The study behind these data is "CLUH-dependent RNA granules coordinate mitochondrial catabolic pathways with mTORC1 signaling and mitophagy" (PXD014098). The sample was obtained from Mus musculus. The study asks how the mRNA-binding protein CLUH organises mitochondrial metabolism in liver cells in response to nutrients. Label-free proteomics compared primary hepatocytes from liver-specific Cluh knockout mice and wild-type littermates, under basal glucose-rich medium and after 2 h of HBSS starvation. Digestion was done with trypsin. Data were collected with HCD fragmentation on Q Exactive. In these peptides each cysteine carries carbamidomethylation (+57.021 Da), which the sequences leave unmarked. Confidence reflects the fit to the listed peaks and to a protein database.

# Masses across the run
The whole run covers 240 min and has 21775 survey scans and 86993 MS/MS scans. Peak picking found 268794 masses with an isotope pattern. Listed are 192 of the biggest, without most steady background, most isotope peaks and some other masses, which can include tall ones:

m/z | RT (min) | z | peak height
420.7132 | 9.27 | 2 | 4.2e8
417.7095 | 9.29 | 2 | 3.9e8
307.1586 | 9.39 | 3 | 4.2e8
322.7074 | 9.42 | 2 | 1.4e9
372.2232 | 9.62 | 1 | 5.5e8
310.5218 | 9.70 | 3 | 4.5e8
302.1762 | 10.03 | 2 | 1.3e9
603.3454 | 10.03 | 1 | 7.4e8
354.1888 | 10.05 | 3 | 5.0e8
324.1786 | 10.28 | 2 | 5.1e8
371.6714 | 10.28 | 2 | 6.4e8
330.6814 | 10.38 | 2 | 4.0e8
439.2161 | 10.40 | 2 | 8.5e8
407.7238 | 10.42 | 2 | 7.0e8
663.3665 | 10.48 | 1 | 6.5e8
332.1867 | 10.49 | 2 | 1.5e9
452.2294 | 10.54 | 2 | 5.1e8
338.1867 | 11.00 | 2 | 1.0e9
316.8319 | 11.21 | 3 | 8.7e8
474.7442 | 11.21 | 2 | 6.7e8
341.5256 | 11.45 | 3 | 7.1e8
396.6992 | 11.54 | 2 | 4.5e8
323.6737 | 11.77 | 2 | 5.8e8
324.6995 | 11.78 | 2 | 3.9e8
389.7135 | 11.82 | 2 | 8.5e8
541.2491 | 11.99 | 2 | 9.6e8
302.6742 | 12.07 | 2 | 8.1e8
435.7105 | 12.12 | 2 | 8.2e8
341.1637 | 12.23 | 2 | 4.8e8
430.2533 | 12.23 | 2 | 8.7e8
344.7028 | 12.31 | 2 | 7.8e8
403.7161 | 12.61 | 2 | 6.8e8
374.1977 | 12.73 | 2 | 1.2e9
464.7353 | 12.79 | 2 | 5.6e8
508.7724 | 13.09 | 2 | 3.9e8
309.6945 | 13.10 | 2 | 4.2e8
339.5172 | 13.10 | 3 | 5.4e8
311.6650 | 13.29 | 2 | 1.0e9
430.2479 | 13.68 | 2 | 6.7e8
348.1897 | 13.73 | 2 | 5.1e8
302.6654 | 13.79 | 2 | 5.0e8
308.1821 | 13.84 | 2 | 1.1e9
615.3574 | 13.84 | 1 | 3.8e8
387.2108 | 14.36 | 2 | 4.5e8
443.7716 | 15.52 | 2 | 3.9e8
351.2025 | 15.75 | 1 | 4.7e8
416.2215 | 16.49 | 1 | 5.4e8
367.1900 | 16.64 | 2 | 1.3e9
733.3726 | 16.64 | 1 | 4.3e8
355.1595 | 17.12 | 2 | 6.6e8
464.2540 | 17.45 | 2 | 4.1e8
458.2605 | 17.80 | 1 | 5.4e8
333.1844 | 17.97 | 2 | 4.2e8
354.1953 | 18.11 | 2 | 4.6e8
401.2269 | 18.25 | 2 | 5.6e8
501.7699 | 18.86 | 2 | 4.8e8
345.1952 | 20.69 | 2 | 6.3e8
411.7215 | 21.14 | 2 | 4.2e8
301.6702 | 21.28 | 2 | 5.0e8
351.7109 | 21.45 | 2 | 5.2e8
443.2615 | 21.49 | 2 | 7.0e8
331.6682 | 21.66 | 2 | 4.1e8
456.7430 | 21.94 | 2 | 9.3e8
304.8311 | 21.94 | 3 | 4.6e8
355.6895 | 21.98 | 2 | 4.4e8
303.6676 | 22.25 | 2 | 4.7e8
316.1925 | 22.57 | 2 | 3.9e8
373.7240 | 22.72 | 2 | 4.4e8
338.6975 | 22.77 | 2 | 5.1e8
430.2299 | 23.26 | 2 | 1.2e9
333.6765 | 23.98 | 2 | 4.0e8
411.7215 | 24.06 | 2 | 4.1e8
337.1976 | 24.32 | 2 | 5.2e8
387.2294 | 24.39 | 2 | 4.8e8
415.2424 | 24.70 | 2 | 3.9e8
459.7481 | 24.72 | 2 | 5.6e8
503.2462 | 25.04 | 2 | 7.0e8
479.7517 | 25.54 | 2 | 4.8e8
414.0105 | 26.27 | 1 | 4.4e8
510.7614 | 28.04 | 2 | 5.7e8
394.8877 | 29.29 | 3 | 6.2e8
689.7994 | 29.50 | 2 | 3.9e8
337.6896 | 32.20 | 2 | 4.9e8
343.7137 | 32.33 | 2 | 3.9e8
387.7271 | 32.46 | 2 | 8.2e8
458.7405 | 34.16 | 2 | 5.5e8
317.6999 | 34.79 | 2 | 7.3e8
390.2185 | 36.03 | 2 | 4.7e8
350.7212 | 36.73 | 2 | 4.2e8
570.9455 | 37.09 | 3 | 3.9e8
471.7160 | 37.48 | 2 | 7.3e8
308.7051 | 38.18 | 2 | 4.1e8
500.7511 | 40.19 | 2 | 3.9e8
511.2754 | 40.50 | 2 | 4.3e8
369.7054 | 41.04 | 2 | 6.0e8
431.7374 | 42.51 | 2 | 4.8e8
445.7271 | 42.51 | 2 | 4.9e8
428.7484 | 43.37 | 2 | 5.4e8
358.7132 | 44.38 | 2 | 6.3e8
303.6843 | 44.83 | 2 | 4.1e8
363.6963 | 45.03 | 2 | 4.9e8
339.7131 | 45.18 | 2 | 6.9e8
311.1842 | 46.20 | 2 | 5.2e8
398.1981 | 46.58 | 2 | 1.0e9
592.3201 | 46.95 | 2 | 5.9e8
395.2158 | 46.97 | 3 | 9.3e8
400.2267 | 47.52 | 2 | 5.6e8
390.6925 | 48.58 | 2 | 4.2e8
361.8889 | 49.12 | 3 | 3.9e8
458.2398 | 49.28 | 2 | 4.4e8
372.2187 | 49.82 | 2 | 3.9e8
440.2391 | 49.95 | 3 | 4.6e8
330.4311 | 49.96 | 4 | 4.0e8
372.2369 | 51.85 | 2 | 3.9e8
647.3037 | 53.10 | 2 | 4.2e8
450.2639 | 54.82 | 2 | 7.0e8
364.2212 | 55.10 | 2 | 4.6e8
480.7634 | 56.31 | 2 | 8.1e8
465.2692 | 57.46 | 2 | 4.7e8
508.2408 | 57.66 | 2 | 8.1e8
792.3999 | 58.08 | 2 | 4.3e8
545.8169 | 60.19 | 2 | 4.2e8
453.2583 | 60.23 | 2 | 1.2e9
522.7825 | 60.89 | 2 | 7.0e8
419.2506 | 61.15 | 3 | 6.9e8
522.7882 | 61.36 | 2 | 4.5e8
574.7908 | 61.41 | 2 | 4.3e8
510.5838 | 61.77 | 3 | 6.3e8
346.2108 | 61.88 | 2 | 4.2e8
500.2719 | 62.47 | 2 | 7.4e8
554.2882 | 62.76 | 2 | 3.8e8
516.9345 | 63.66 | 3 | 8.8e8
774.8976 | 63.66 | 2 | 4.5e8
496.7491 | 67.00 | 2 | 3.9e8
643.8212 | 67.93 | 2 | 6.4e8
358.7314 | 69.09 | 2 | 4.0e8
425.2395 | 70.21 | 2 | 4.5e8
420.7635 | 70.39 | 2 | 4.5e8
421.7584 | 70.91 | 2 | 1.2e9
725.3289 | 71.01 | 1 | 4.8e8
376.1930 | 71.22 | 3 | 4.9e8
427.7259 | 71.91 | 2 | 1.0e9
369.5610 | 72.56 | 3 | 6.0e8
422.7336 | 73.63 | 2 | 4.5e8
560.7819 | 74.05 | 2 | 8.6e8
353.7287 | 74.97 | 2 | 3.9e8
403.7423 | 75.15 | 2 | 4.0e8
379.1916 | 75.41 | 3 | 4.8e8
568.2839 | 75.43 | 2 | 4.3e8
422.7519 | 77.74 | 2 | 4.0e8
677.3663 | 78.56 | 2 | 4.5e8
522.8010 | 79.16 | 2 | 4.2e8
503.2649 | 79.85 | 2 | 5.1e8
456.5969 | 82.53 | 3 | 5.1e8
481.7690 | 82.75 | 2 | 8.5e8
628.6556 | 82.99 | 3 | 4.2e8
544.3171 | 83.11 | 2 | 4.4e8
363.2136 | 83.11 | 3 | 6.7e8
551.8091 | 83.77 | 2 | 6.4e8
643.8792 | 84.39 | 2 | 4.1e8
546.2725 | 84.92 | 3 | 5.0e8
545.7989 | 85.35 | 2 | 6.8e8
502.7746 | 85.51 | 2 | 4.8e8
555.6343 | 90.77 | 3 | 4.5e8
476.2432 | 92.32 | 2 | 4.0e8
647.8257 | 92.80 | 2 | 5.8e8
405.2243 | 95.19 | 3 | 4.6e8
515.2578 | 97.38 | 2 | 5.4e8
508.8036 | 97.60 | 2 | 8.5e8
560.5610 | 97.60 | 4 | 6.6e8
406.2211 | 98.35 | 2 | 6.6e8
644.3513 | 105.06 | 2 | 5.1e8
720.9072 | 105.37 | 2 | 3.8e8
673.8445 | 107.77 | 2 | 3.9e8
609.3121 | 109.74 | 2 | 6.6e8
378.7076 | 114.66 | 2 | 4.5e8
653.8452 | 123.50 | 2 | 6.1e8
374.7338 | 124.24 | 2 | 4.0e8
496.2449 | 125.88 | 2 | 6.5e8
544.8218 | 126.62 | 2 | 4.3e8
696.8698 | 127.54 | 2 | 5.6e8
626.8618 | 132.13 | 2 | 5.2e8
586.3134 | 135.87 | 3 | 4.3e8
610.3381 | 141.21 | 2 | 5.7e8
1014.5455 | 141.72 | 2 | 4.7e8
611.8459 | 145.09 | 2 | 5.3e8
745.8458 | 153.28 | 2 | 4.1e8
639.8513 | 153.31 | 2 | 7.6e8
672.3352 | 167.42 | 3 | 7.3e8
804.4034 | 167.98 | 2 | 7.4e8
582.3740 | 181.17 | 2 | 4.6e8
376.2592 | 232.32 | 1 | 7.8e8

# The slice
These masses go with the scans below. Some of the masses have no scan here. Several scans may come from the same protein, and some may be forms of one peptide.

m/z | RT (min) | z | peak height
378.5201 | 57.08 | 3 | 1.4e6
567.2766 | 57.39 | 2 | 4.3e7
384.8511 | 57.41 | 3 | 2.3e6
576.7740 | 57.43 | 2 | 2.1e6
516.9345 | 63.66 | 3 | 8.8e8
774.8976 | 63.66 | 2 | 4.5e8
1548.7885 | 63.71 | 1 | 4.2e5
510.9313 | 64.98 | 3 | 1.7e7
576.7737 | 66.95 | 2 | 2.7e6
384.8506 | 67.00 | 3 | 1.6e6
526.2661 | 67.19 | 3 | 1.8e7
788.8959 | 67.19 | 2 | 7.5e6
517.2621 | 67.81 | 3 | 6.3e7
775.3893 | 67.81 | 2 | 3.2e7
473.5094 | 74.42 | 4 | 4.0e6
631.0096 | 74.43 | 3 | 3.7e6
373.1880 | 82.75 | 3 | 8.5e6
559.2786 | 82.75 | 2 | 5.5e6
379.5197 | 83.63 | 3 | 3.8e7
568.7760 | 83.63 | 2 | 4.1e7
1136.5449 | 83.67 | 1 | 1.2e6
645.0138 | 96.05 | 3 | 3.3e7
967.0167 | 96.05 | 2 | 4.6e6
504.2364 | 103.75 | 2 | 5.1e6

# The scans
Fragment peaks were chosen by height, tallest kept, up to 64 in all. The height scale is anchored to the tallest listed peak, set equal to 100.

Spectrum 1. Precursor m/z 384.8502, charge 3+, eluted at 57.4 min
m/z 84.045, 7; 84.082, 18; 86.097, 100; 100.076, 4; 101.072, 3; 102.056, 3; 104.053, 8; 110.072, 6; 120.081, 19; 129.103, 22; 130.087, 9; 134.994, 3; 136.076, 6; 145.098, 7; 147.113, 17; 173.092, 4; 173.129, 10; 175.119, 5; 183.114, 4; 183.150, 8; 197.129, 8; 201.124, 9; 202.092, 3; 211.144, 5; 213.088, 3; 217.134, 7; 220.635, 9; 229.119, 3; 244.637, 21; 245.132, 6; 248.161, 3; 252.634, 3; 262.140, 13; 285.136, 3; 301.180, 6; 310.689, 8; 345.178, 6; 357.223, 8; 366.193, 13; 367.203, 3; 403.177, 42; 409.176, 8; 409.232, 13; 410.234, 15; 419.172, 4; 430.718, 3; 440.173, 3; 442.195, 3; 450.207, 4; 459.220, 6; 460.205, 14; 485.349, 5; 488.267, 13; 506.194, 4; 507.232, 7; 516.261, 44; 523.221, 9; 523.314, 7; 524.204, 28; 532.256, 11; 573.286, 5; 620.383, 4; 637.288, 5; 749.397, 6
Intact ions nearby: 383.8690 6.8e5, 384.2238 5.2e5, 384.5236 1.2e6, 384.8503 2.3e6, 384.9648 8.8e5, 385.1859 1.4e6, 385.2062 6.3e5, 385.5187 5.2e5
Best candidate: MRDILN[Deamidated]M[Oxidation]DK
Match confidence: 98%
Other candidates: none
Fragment matches:
84.082,immonium K-NH3
86.097,immonium L/I
104.053,immonium M
129.103,y(1)-H2O+
130.087,y(1)-NH3+
147.113,y(1)+
201.124,internal DI-CO
202.092,b(3)++
229.119,internal DI
262.140,y(2)+
345.178,y(3)-CH4SO+
403.177,b(3)+
409.176,y(3)+
460.205,y(4)-CH4SO+
488.267,a(4)+
506.194,y(4)-H2O+
516.261,b(4)+
524.204,y(4)+
573.286,y(5)-CH4SO+
637.288,y(5)+

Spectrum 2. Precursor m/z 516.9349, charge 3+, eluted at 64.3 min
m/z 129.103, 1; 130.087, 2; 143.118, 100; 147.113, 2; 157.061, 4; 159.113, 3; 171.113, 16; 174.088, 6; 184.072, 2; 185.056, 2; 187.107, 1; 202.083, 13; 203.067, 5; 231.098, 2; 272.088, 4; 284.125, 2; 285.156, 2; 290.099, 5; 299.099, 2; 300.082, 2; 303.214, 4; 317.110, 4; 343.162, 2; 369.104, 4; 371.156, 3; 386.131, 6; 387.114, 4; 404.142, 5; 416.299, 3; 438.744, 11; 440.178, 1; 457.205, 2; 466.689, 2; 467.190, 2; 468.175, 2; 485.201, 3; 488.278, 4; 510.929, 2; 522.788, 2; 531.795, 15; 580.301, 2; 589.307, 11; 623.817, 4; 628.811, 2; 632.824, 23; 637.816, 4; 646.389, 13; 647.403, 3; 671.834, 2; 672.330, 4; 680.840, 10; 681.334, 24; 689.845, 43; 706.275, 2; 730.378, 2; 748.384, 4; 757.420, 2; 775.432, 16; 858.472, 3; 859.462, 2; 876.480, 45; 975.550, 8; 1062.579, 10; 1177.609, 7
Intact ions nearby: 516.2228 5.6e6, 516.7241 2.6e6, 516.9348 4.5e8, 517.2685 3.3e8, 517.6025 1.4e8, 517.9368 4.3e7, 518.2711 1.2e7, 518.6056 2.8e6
Best candidate: GLNSDSVTEETLRK
Match confidence: 99%
Other candidates: none
Fragment matches:
129.103,y(1)-H2O+
130.087,y(1)-NH3+
143.118,a(2)+
147.113,y(1)+
159.113,internal SV-CO
171.113,b(2)+
174.088,internal NS-CO
184.072,internal NS-H2O
185.056,internal SD-H2O
187.107,internal SV
202.083,internal NS
203.067,internal SD
231.098,internal TE
272.088,internal SDS-H2O
285.156,b(3)+
290.099,internal SDS
299.099,internal NSD-H2O
303.214,y(2)+
317.110,internal NSD
404.142,internal NSDS
416.299,y(3)+
438.744,y(7)++
488.278,y(8)++
510.929,prec-H2O+++
522.788,y(9)-H2O++
531.795,y(9)++
580.301,y(10)-H2O++
589.307,y(10)++
623.817,y(11)-H2O++
632.824,y(11)++
646.389,y(5)+
680.840,y(12)-H2O++
681.334,y(12)-NH3++
689.845,y(12)++
757.420,y(6)-H2O+
775.432,y(6)+
858.472,y(7)-H2O+
876.480,y(7)+
975.550,y(8)+
1062.579,y(9)+
1177.609,y(10)+

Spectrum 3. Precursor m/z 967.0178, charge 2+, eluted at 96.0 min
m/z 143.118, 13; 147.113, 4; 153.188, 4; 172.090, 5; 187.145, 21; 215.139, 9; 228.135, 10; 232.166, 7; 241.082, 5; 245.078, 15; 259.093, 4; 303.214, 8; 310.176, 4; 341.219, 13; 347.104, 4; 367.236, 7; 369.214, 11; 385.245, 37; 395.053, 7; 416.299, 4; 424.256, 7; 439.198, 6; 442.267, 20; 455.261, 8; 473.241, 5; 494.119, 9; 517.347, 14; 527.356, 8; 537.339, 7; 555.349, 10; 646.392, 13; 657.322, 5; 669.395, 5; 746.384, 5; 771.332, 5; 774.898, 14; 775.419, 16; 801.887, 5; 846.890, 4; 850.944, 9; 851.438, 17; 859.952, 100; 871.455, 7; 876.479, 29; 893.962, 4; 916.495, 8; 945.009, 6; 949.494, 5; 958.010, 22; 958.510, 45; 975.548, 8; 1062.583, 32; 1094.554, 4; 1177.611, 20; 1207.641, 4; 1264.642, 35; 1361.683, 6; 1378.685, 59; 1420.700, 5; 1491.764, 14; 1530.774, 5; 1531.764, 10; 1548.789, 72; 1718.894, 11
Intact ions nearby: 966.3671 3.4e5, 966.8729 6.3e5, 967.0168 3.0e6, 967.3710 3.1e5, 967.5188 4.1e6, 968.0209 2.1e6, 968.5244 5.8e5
Compared with scan 2, the neutral mass is about 384.24 Da heavier. Recurring here: scan 2's y(1)+, y(2)+, y(3)+, y(5)+, y(7)+, y(8)+, y(9)+ and y(10)+. Shifted by that mass: scan 2's b(2)+ to 555.349 (b(5)+ here), b(3)+ to 669.395 (b(6)+ here).
Best candidate: TLK[Acetyl]GLNSDSVTEETLRK
Match confidence: 90%
Other candidates: none
Fragment matches:
143.118,immonium K(ac)
147.113,y(1)+
187.145,a(2)+
215.139,b(2)+
228.135,internal K[Acetyl]G
241.082,internal EE-H2O
259.093,internal EE
303.214,y(2)+
341.219,internal LK[Acetyl]G
367.236,b(3)-H2O+
385.245,b(3)+
416.299,y(3)+
424.256,b(4)-H2O+
442.267,b(4)+
455.261,internal K[Acetyl]GLN
517.347,y(4)+
527.356,a(5)+
537.339,b(5)-H2O+
555.349,b(5)+
646.392,y(5)+
669.395,b(6)+
746.384,y(13)++
774.898,y(14)++
850.944,y(15)-H2O++
851.438,y(15)-NH3++
859.952,y(15)++
871.455,b(8)+
876.479,y(7)+
893.962,b(16)++
916.495,y(16)++
958.010,prec-H2O++
958.510,prec-NH3++
975.548,y(8)+
1062.583,y(9)+
1177.611,y(10)+
1264.642,y(11)+
1378.685,y(12)+
1491.764,y(13)+
1530.774,y(14)-H2O+
1531.764,y(14)-NH3+
1548.789,y(14)+
1718.894,y(15)+

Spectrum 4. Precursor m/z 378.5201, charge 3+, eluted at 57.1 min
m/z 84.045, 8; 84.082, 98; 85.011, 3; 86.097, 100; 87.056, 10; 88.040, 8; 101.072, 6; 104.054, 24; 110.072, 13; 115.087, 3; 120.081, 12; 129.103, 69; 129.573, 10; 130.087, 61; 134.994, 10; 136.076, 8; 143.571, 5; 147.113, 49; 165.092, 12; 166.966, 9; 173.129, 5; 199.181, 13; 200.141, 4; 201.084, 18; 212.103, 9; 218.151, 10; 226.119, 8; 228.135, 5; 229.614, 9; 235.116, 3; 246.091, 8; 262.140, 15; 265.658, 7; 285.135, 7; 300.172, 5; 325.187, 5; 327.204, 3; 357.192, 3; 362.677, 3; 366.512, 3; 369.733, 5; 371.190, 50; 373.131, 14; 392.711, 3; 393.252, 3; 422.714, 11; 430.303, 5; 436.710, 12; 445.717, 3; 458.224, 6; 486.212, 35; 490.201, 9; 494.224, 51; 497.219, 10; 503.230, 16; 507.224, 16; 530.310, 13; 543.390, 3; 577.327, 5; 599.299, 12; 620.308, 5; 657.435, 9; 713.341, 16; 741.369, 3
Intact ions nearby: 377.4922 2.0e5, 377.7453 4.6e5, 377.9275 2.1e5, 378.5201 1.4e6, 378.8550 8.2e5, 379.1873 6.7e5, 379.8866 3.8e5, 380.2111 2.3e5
Best candidate: M[Oxidation]RD[Dehydrated]ILNMDK
Match confidence: 85%
Other candidates: none
Fragment matches:
84.082,immonium K-NH3
86.097,immonium L/I
87.056,immonium N
88.040,immonium D
104.054,immonium M
129.103,y(1)-H2O+
130.087,y(1)-NH3+
143.571,b(2)-H2O++
147.113,y(1)+
200.141,internal LN-CO
201.084,b(3)++
228.135,internal LN
246.091,internal NM
262.140,y(2)+
362.677,b(6)-NH3++
371.190,b(6)++
436.710,b(7)++
490.201,y(4)-NH3+
494.224,b(8)++
497.219,b(4)-NH3+
507.224,y(4)+
620.308,y(5)+
741.369,b(6)+

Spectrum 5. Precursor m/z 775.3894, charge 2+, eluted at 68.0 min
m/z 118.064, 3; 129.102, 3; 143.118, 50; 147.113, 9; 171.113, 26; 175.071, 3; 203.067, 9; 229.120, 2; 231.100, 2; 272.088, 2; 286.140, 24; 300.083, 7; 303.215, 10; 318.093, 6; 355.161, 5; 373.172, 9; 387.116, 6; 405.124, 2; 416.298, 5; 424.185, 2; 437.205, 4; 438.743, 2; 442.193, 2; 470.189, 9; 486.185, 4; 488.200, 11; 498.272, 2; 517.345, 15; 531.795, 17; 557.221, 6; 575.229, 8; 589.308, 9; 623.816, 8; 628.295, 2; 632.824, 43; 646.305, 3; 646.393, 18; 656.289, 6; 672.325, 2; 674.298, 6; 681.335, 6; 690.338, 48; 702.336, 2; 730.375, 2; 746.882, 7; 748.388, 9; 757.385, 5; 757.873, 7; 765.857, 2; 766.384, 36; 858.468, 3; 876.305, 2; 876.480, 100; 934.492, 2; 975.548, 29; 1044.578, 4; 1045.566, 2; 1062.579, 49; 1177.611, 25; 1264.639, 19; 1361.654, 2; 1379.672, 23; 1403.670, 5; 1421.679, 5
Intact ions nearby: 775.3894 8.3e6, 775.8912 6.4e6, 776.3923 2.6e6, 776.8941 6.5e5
Relative to scan 2, the neutral mass is about 0.98 Da heavier. The peaks in common include that scan's y(7)+, y(7)++, y(8)+, y(9)+, y(9)++, y(10)+, y(10)++ and y(11)++. Shifted by that mass, divided by the ion's charge: that scan's b(3)+ to 286.140, y(12)++ to 690.338.
Best candidate: GLN[Deamidated]SDSVTEETLRK
Match confidence: 99%
Other candidates: none
Fragment matches:
129.102,y(1)-H2O+
143.118,a(2)+
147.113,y(1)+
171.113,b(2)+
175.071,internal N[Deamidated]S-CO
203.067,internal N[Deamidated]S
229.120,internal LN[Deamidated]
231.100,internal TE
286.140,b(3)+
300.083,internal N[Deamidated]SD-H2O
303.215,y(2)+
318.093,internal N[Deamidated]SD
355.161,b(4)-H2O+
373.172,b(4)+
405.124,internal N[Deamidated]SDS
416.298,y(3)+
438.743,y(7)++
470.189,b(5)-H2O+
488.200,b(5)+
517.345,y(4)+
531.795,y(9)++
557.221,b(6)-H2O+
575.229,b(6)+
589.308,y(10)++
623.816,y(11)-H2O++
632.824,y(11)++
646.305,a(7)+
646.393,y(5)+
656.289,b(7)-H2O+
674.298,b(7)+
681.335,y(12)-H2O++
690.338,y(12)++
702.336,b(13)++
746.882,y(13)++
766.384,prec-H2O++
858.468,y(7)-H2O+
876.480,y(7)+
975.548,y(8)+
1044.578,y(9)-H2O+
1062.579,y(9)+
1177.611,y(10)+
1264.639,y(11)+
1361.654,y(12)-H2O+
1379.672,y(12)+
1403.670,b(13)+

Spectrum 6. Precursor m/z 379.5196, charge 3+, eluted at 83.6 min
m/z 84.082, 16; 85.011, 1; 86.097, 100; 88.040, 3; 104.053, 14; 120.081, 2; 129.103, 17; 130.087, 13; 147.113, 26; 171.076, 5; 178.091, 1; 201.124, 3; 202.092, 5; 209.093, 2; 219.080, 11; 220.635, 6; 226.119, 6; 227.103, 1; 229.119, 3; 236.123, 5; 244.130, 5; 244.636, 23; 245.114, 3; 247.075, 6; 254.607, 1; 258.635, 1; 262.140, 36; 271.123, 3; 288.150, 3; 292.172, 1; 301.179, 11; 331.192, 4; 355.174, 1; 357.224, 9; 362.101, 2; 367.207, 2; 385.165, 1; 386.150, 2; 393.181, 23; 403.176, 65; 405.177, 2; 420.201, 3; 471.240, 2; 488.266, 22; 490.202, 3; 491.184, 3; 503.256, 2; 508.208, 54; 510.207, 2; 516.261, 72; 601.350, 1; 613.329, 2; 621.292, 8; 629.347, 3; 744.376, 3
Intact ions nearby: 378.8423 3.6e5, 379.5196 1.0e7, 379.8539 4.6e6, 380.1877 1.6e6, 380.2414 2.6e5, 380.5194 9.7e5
Relative to scan 1, the neutral mass is about 15.99 Da lighter. Shared peaks include scan 1's b(3)+, b(3)++, b(4)+, y(1)+ and y(2)+. Moved by the same mass: scan 1's y(3)+ to 393.181, y(4)+ to 508.208, y(5)+ to 621.292.
Best candidate: MRDILN[Deamidated]MDK
Match confidence: 99%
Other candidates: none
Fragment matches:
84.082,immonium K-NH3
86.097,immonium L/I
88.040,immonium D
104.053,immonium M
129.103,y(1)-H2O+
130.087,y(1)-NH3+
147.113,y(1)+
201.124,internal DI-CO
202.092,b(3)++
219.080,internal N[Deamidated]M-CO
229.119,internal DI
244.130,y(2)-H2O+
245.114,y(2)-NH3+
247.075,internal N[Deamidated]M
254.607,y(4)++
258.635,b(4)++
262.140,y(2)+
271.123,b(2)-NH3+
288.150,b(2)+
362.101,internal N[Deamidated]MD
385.165,b(3)-H2O+
386.150,b(3)-NH3+
393.181,y(3)+
403.176,b(3)+
488.266,a(4)+
490.202,y(4)-H2O+
491.184,y(4)-NH3+
503.256,y(8)++
508.208,y(4)+
516.261,b(4)+
601.350,a(5)+
621.292,y(5)+
629.347,b(5)+
744.376,b(6)+

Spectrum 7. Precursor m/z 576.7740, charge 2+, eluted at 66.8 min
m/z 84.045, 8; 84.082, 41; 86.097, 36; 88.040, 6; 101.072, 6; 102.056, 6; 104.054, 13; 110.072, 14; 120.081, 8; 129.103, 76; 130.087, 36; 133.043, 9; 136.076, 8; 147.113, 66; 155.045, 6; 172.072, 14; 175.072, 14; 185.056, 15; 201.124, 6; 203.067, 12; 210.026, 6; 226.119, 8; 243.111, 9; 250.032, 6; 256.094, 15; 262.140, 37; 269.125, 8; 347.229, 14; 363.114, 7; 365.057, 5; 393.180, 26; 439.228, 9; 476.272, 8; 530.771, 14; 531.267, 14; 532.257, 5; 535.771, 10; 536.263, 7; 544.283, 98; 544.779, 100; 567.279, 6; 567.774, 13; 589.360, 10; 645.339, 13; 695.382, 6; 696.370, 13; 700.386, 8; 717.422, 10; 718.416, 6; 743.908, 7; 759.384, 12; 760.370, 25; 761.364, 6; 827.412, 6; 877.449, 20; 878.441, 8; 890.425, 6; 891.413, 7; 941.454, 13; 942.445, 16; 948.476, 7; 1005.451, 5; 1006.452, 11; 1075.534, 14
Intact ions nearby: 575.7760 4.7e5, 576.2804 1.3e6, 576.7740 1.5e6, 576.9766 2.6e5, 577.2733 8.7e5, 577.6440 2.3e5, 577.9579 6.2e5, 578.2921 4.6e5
Compared with scan 6, the neutral mass is about 16.00 Da heavier. Recurring here: scan 6's y(1)+, y(2)+ and y(3)+. Shifted by that mass: scan 6's b(4)+ to 532.257, b(5)+ to 645.339, b(6)+ to 760.370.
Best candidate: M[Oxidation]RDILN[Deamidated]MDK
Match confidence: 98%
Other candidates: none
Fragment matches:
84.082,immonium K-NH3
86.097,immonium L/I
88.040,immonium D
104.054,immonium M
129.103,y(1)-H2O+
130.087,y(1)-NH3+
147.113,y(1)+
262.140,y(2)+
393.180,y(3)+
532.257,b(4)+
544.779,prec-CH4SO++
567.774,prec-H2O++
645.339,b(5)+
696.370,b(6)-CH4SO+
760.370,b(6)+
827.412,b(7)-CH4SO+
891.413,b(7)+
1006.452,b(8)+

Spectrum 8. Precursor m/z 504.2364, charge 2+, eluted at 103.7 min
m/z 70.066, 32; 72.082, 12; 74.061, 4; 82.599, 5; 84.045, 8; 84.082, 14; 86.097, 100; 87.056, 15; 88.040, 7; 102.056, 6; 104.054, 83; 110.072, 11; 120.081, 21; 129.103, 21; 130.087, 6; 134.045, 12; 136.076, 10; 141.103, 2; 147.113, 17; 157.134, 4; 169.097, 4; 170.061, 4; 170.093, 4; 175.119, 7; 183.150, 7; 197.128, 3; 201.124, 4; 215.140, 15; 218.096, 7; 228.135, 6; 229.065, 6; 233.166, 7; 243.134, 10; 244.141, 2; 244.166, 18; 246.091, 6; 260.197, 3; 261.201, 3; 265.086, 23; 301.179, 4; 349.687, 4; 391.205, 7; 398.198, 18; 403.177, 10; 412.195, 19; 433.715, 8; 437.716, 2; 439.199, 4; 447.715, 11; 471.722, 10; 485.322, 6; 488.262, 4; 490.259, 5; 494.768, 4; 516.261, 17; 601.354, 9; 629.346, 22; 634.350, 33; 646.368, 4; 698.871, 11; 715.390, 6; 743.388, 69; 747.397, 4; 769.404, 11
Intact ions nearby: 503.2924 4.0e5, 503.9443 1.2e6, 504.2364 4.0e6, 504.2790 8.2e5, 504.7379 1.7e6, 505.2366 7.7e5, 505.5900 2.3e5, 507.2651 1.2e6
Against scan 6, the neutral mass is about 129.08 Da lighter. The peaks in common include scan 6's b(3)+, b(4)+ and b(5)+.
Best candidate: MRDILNMD
Match confidence: 95%
Other candidates: none
Fragment matches:
86.097,immonium L/I
87.056,immonium N
88.040,immonium D
104.054,immonium M
134.045,y(1)+
218.096,internal NM-CO
228.135,internal LN
246.091,internal NM
265.086,y(2)+
403.177,b(3)+
437.716,b(7)++
516.261,b(4)+
601.354,a(5)+
629.346,b(5)+
715.390,a(6)+
743.388,b(6)+

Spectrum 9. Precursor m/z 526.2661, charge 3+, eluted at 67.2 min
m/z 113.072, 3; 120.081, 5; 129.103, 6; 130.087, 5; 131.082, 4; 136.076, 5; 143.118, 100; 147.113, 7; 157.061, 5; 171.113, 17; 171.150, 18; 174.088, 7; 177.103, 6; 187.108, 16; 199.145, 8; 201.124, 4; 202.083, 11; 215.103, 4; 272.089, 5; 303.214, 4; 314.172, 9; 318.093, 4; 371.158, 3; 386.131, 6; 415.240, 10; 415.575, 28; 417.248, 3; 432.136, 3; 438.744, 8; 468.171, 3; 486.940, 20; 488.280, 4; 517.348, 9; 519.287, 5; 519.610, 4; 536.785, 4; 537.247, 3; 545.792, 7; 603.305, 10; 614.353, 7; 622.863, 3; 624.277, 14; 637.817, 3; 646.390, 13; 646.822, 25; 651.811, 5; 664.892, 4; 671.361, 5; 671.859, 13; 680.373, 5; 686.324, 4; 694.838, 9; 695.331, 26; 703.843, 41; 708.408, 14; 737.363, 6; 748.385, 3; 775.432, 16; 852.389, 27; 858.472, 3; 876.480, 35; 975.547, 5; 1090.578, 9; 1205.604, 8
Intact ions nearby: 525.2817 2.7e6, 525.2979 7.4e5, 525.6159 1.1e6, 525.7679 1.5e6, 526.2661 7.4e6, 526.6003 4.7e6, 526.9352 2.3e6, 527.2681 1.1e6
Against scan 2, this peptide measures about 27.99 Da heavier. Recurring here: that scan's y(1)+, y(2)+, y(5)+, y(6)+, y(7)+, y(7)++, y(8)+ and y(8)++. Moved by the same mass, divided by the ion's charge: scan 2's y(9)+ to 1090.578, y(9)++ to 545.792, y(10)+ to 1205.604, y(10)++ to 603.305, y(11)++ to 646.822.
Best candidate: GLNSDS[Formyl]VTEETLRK
Match confidence: 90%
Other candidates: none
Fragment matches:
129.103,y(1)-H2O+
130.087,y(1)-NH3+
143.118,a(2)+
147.113,y(1)+
171.113,b(2)+
174.088,internal NS-CO
187.108,internal S[Formyl]V-CO
201.124,internal VT
202.083,internal NS
215.103,internal S[Formyl]V
303.214,y(2)+
318.093,internal SDS[Formyl]
432.136,internal NSDS[Formyl]
438.744,y(7)++
488.280,y(8)++
517.348,y(4)+
536.785,y(9)-H2O++
545.792,y(9)++
603.305,y(10)++
637.817,y(11)-H2O++
646.390,y(5)+
646.822,y(11)++
694.838,y(12)-H2O++
695.331,y(12)-NH3++
703.843,y(12)++
775.432,y(6)+
858.472,y(7)-H2O+
876.480,y(7)+
975.547,y(8)+
1090.578,y(9)+
1205.604,y(10)+

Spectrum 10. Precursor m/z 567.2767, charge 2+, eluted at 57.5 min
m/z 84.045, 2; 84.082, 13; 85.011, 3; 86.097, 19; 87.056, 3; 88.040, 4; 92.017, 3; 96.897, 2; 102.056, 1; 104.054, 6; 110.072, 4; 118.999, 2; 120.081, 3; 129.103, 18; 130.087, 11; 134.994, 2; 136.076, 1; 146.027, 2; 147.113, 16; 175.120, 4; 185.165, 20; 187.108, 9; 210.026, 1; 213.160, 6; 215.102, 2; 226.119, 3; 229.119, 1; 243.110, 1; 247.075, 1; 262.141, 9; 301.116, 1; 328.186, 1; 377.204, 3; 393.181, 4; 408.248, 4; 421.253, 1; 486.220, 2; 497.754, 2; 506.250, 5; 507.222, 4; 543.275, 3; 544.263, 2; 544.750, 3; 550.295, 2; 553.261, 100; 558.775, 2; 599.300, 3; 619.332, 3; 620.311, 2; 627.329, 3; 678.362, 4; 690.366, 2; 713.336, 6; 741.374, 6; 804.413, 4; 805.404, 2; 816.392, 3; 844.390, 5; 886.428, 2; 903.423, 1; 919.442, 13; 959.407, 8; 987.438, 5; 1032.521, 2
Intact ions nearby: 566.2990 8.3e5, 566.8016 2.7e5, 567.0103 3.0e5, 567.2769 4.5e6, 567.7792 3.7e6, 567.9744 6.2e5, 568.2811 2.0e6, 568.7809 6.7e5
The same neutral mass as scan 4, in a different charge state and at about the same time. Shared peaks include scan 4's b(6)+, y(1)+, y(2)+, y(4)+ and y(5)+.
Best candidate: M[Oxidation]RD[Dehydrated]ILNMDK
Match confidence: 85%
Other candidates: none
Fragment matches:
84.082,immonium K-NH3
86.097,immonium L/I
87.056,immonium N
88.040,immonium D
104.054,immonium M
129.103,y(1)-H2O+
130.087,y(1)-NH3+
147.113,y(1)+
262.141,y(2)+
393.181,y(3)+
507.222,y(4)+
620.311,y(5)+
627.329,b(5)+
741.374,b(6)+
987.438,b(8)+

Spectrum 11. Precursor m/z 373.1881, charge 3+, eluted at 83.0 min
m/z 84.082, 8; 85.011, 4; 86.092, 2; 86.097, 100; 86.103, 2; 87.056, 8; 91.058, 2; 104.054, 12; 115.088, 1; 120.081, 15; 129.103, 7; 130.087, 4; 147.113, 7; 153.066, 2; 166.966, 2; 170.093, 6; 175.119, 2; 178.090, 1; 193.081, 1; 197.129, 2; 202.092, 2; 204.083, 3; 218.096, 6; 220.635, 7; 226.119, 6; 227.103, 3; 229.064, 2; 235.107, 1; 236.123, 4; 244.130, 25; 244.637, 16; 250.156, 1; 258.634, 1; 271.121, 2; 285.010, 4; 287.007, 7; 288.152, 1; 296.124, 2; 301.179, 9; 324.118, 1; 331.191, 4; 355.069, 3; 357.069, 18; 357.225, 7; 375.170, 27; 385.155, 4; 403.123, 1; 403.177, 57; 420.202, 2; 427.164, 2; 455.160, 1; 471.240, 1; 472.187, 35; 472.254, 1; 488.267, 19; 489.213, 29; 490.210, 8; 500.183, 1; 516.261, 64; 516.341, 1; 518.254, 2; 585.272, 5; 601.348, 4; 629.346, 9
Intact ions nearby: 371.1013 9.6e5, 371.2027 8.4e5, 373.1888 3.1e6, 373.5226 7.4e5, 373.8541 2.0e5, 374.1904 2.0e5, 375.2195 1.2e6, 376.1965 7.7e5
Compared with scan 6, the neutral mass is about 18.99 Da lighter. Recurring here: that scan's b(2)+, b(3)+, b(3)++, b(4)+, b(4)++, b(5)+ and y(1)+. Shifted by that mass: scan 6's y(4)+ to 489.213.
Best candidate: MRDILNMD[Dehydrated]K
Match confidence: 90%
Other candidates: none
Fragment matches:
84.082,immonium K-NH3
86.097,immonium L/I
87.056,immonium N
104.054,immonium M
129.103,y(1)-H2O+
130.087,y(1)-NH3+
147.113,y(1)+
202.092,b(3)++
226.119,y(2)-H2O+
227.103,y(2)-NH3+
229.064,internal MD[Dehydrated]
244.130,y(2)+
258.634,b(4)++
271.121,b(2)-NH3+
288.152,b(2)+
375.170,y(3)+
403.177,b(3)+
472.187,y(4)-NH3+
488.267,a(4)+
489.213,y(4)+
516.261,b(4)+
585.272,y(5)-NH3+
601.348,a(5)+
629.346,b(5)+

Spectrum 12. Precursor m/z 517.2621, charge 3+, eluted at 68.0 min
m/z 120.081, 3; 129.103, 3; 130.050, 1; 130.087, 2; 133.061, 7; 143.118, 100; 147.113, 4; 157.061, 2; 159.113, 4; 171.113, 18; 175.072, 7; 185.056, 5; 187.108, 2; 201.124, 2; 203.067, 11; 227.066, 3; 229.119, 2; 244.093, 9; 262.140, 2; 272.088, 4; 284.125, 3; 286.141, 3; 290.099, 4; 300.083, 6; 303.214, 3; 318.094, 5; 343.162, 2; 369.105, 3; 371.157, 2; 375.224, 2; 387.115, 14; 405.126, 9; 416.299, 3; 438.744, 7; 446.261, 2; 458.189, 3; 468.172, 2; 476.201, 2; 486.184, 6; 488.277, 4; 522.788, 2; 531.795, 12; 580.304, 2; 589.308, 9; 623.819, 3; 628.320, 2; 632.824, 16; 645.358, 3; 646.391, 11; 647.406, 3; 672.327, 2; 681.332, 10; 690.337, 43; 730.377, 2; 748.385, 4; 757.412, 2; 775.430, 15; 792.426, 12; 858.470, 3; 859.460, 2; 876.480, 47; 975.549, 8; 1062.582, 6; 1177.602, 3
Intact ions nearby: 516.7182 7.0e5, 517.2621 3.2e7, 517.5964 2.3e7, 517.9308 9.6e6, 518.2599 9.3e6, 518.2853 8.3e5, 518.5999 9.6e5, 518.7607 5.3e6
The same neutral mass as scan 5, at another charge and at about the same time. Shared peaks include scan 5's y(7)++, y(8)+, y(9)+, y(9)++, y(10)+, y(10)++, y(11)++ and y(12)++.
Best candidate: GLN[Deamidated]SDSVTEETLRK
Match confidence: 99%
Other candidates: none
Fragment matches:
129.103,y(1)-H2O+
130.087,y(1)-NH3+
143.118,a(2)+
147.113,y(1)+
159.113,internal SV-CO
171.113,b(2)+
175.072,internal N[Deamidated]S-CO
185.056,internal N[Deamidated]S-H2O
187.108,internal SV
201.124,internal VT
203.067,internal N[Deamidated]S
229.119,internal LN[Deamidated]
272.088,internal SDS-H2O
286.141,b(3)+
290.099,internal SDS
300.083,internal N[Deamidated]SD-H2O
303.214,y(2)+
318.094,internal N[Deamidated]SD
405.126,internal N[Deamidated]SDS
416.299,y(3)+
438.744,y(7)++
488.277,y(8)++
522.788,y(9)-H2O++
531.795,y(9)++
580.304,y(10)-H2O++
589.308,y(10)++
623.819,y(11)-H2O++
632.824,y(11)++
646.391,y(5)+
681.332,y(12)-H2O++
690.337,y(12)++
775.430,y(6)+
858.470,y(7)-H2O+
859.460,y(7)-NH3+
876.480,y(7)+
975.549,y(8)+
1062.582,y(9)+
1177.602,y(10)+

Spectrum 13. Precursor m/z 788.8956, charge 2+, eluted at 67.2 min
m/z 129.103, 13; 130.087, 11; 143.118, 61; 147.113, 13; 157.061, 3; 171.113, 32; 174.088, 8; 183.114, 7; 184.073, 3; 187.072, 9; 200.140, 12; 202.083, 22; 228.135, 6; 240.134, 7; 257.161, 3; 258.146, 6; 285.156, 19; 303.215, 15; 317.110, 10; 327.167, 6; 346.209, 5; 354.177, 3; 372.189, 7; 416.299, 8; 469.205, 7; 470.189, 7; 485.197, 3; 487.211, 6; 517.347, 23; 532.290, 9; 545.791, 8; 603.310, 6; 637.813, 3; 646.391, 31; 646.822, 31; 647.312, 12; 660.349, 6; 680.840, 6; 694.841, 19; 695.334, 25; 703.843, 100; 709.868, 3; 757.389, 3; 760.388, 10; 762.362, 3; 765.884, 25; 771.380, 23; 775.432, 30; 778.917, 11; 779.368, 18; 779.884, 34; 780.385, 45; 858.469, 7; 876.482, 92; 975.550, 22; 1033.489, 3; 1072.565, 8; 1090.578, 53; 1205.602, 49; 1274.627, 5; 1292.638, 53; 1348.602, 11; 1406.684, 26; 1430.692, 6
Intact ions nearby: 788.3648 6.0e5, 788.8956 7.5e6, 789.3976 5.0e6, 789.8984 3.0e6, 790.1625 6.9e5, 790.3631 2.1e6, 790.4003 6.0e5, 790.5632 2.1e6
Same neutral mass as scan 9, in a different charge state and at about the same time. Recurring here: that scan's y(7)+, y(8)+, y(9)+, y(9)++, y(10)+, y(10)++, y(11)++ and y(12)++.
Best candidate: GLNSDS[Formyl]VTEETLRK
Match confidence: 90%
Other candidates: none
Fragment matches:
129.103,y(1)-H2O+
130.087,y(1)-NH3+
143.118,a(2)+
147.113,y(1)+
171.113,b(2)+
174.088,internal NS-CO
184.073,internal NS-H2O
200.140,internal LN-CO
202.083,internal NS
228.135,internal LN
257.161,a(3)+
285.156,b(3)+
303.215,y(2)+
317.110,internal NSD
354.177,b(4)-H2O+
372.189,b(4)+
416.299,y(3)+
469.205,b(5)-H2O+
470.189,b(5)-NH3+
487.211,b(5)+
517.347,y(4)+
545.791,y(9)++
603.310,y(10)++
637.813,y(11)-H2O++
646.391,y(5)+
646.822,y(11)++
694.841,y(12)-H2O++
695.334,y(12)-NH3++
703.843,y(12)++
760.388,y(13)++
775.432,y(6)+
779.884,prec-H2O++
780.385,prec-NH3++
858.469,y(7)-H2O+
876.482,y(7)+
975.550,y(8)+
1072.565,y(9)-H2O+
1090.578,y(9)+
1205.602,y(10)+
1274.627,y(11)-H2O+
1292.638,y(11)+
1406.684,y(12)+
1430.692,b(13)+

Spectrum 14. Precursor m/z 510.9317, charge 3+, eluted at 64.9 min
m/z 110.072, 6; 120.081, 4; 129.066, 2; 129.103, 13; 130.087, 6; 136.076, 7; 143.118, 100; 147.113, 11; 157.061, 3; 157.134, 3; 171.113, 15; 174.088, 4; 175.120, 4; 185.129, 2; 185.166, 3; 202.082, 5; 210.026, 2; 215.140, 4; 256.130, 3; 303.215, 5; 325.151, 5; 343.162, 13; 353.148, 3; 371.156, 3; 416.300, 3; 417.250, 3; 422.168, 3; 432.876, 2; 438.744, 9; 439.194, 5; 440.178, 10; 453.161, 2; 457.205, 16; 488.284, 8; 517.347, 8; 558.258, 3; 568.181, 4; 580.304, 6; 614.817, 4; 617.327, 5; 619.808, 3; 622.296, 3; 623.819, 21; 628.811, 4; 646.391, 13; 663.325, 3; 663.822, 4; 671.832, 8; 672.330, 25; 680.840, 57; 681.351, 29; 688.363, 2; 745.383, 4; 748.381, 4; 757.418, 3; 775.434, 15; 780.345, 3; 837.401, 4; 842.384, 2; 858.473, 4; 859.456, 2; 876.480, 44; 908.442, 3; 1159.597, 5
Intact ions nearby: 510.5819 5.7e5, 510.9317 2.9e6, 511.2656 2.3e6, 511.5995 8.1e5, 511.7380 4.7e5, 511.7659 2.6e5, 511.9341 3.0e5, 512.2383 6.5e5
Against scan 2, the neutral mass is about 18.01 Da lighter. Shared peaks include that scan's y(1)+, y(2)+, y(3)+, y(5)+, y(6)+, y(7)+, y(7)++ and y(8)++. Shifted by that mass, divided by the ion's charge: scan 2's y(10)+ to 1159.597, y(10)++ to 580.304, y(11)++ to 623.819, y(12)++ to 680.840.
Best candidate: GLNSD[Dehydrated]SVTEETLRK
Match confidence: 65%
Other candidates: GLNSDS[Dehydrated]VTEETLRK (prob. 25%)
Fragment matches under the best match:
129.103,y(1)-H2O+
130.087,y(1)-NH3+
143.118,a(2)+
147.113,y(1)+
171.113,b(2)+
174.088,internal NS-CO
202.082,internal NS
215.140,internal TL
303.215,y(2)+
371.156,internal SD[Dehydrated]SV
416.300,y(3)+
438.744,y(7)++
488.284,y(8)++
517.347,y(4)+
580.304,y(10)++
614.817,y(11)-H2O++
623.819,y(11)++
646.391,y(5)+
671.832,y(12)-H2O++
672.330,y(12)-NH3++
680.840,y(12)++
757.418,y(6)-H2O+
775.434,y(6)+
858.473,y(7)-H2O+
859.456,y(7)-NH3+
876.480,y(7)+
1159.597,y(10)+

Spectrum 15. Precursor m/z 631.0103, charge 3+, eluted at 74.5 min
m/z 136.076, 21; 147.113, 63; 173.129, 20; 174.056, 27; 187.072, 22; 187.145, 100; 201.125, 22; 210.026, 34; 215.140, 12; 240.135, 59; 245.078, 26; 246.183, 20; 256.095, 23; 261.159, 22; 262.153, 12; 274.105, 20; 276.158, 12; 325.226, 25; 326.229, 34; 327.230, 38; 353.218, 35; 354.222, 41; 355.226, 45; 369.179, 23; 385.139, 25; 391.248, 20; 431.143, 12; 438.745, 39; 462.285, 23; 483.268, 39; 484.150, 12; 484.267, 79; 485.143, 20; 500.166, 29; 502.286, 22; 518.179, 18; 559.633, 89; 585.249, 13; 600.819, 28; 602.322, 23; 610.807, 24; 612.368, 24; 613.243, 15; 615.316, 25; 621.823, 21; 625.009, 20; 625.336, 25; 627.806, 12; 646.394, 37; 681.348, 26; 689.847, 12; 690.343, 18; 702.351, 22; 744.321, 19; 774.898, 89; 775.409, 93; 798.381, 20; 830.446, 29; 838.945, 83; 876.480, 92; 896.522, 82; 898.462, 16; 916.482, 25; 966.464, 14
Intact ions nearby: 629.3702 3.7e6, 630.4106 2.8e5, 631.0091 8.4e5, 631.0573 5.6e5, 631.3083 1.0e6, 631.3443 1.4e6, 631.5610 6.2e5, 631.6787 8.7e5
Relative to scan 3, the neutral mass is about 42.01 Da lighter. Recurring here: scan 3's b(2)+, y(1)+, y(5)+, y(7)+ and y(14)++. Moved by the same mass, divided by the ion's charge: that scan's y(15)++ to 838.945.
Best candidate: TLKGLNSDSVTEETLRK
Match confidence: 90%
Other candidates: none
Fragment matches:
147.113,y(1)+
187.145,a(2)+
215.140,b(2)+
325.226,b(3)-H2O+
438.745,y(7)++
559.633,y(15)+++
625.009,prec-H2O+++
625.336,prec-NH3+++
646.394,y(5)+
689.847,y(12)++
690.343,y(12)++ 13C
774.898,y(14)++
830.446,y(15)-NH3++
838.945,y(15)++
876.480,y(7)+
898.462,b(9)-H2O+
916.482,b(9)+

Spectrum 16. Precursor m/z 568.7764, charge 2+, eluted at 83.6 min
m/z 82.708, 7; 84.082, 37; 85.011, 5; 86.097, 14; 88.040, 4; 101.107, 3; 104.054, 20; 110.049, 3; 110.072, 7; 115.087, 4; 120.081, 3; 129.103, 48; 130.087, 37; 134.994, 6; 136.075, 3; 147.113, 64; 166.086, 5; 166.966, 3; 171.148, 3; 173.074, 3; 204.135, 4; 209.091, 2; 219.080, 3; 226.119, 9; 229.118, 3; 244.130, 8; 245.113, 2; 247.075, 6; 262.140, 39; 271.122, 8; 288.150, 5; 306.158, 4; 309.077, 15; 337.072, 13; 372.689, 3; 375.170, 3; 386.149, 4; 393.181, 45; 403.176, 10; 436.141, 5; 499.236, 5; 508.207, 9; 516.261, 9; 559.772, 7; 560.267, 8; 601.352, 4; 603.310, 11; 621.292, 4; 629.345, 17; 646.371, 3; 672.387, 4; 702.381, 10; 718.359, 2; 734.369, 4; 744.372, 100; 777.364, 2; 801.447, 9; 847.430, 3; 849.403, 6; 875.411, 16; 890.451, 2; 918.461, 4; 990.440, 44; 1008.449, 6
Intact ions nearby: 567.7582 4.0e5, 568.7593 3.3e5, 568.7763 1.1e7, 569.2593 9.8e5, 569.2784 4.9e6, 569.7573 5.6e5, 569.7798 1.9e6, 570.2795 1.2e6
Same neutral mass as scan 6, in a different charge state and at about the same time. Shared peaks include scan 6's b(4)+, b(5)+, b(6)+, y(1)+, y(2)+, y(3)+, y(4)+ and y(5)+.
Best candidate: MRDILN[Deamidated]MDK
Match confidence: 99%
Other candidates: none
Fragment matches:
84.082,immonium K-NH3
86.097,immonium L/I
88.040,immonium D
101.107,immonium K
104.054,immonium M
129.103,y(1)-H2O+
130.087,y(1)-NH3+
147.113,y(1)+
219.080,internal N[Deamidated]M-CO
229.118,internal DI
244.130,y(2)-H2O+
245.113,y(2)-NH3+
247.075,internal N[Deamidated]M
262.140,y(2)+
271.122,b(2)-NH3+
288.150,b(2)+
372.689,b(6)++
375.170,y(3)-H2O+
386.149,b(3)-NH3+
393.181,y(3)+
403.176,b(3)+
499.236,b(4)-NH3+
508.207,y(4)+
516.261,b(4)+
559.772,prec-H2O++
560.267,prec-NH3++
601.352,a(5)+
621.292,y(5)+
629.345,b(5)+
744.372,b(6)+
849.403,y(7)+
875.411,b(7)+
990.440,b(8)+

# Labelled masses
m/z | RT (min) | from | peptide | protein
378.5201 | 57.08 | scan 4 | M[Oxidation]RD[Dehydrated]ILNMDK | Cps1
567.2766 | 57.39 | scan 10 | M[Oxidation]RD[Dehydrated]ILNMDK | Cps1
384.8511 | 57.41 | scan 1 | MRDILN[Deamidated]M[Oxidation]DK | Cps1
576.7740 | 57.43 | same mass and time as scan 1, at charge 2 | MRDILN[Deamidated]M[Oxidation]DK | Cps1
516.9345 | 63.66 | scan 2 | GLNSDSVTEETLRK | Cps1
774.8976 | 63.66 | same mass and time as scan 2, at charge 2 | GLNSDSVTEETLRK | Cps1
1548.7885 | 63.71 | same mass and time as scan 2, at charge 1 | GLNSDSVTEETLRK | Cps1
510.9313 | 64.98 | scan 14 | GLNSD[Dehydrated]SVTEETLRK (site uncertain) | Cps1
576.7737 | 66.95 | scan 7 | M[Oxidation]RDILN[Deamidated]MDK | Cps1
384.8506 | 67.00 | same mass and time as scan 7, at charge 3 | M[Oxidation]RDILN[Deamidated]MDK | Cps1
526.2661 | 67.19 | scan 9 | GLNSDS[Formyl]VTEETLRK | Cps1
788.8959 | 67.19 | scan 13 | GLNSDS[Formyl]VTEETLRK | Cps1
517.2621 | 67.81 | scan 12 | GLN[Deamidated]SDSVTEETLRK | Cps1
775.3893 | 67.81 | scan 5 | GLN[Deamidated]SDSVTEETLRK | Cps1
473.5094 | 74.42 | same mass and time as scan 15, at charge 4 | TLKGLNSDSVTEETLRK | Cps1
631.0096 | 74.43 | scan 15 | TLKGLNSDSVTEETLRK | Cps1
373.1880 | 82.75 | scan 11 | MRDILNMD[Dehydrated]K | Cps1
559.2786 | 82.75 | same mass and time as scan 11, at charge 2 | MRDILNMD[Dehydrated]K | Cps1
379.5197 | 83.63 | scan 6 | MRDILN[Deamidated]MDK | Cps1
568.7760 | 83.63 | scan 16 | MRDILN[Deamidated]MDK | Cps1
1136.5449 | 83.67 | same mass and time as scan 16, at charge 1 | MRDILN[Deamidated]MDK | Cps1
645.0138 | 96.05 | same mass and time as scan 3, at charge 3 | TLK[Acetyl]GLNSDSVTEETLRK | Cps1
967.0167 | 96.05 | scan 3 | TLK[Acetyl]GLNSDSVTEETLRK | Cps1
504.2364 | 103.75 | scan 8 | MRDILNMD | Cps1

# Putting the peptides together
- Scans 1, 2, 3, 4, 5, 6, 7, 8, 9, 10, 11, 12, 13, 14, 15 and 16: 4 peptides of Carbamoyl-phosphate synthase [ammonia], mitochondrial (Cps1, Q8C196). These scans cover residues 881-906 of its 1500 residues.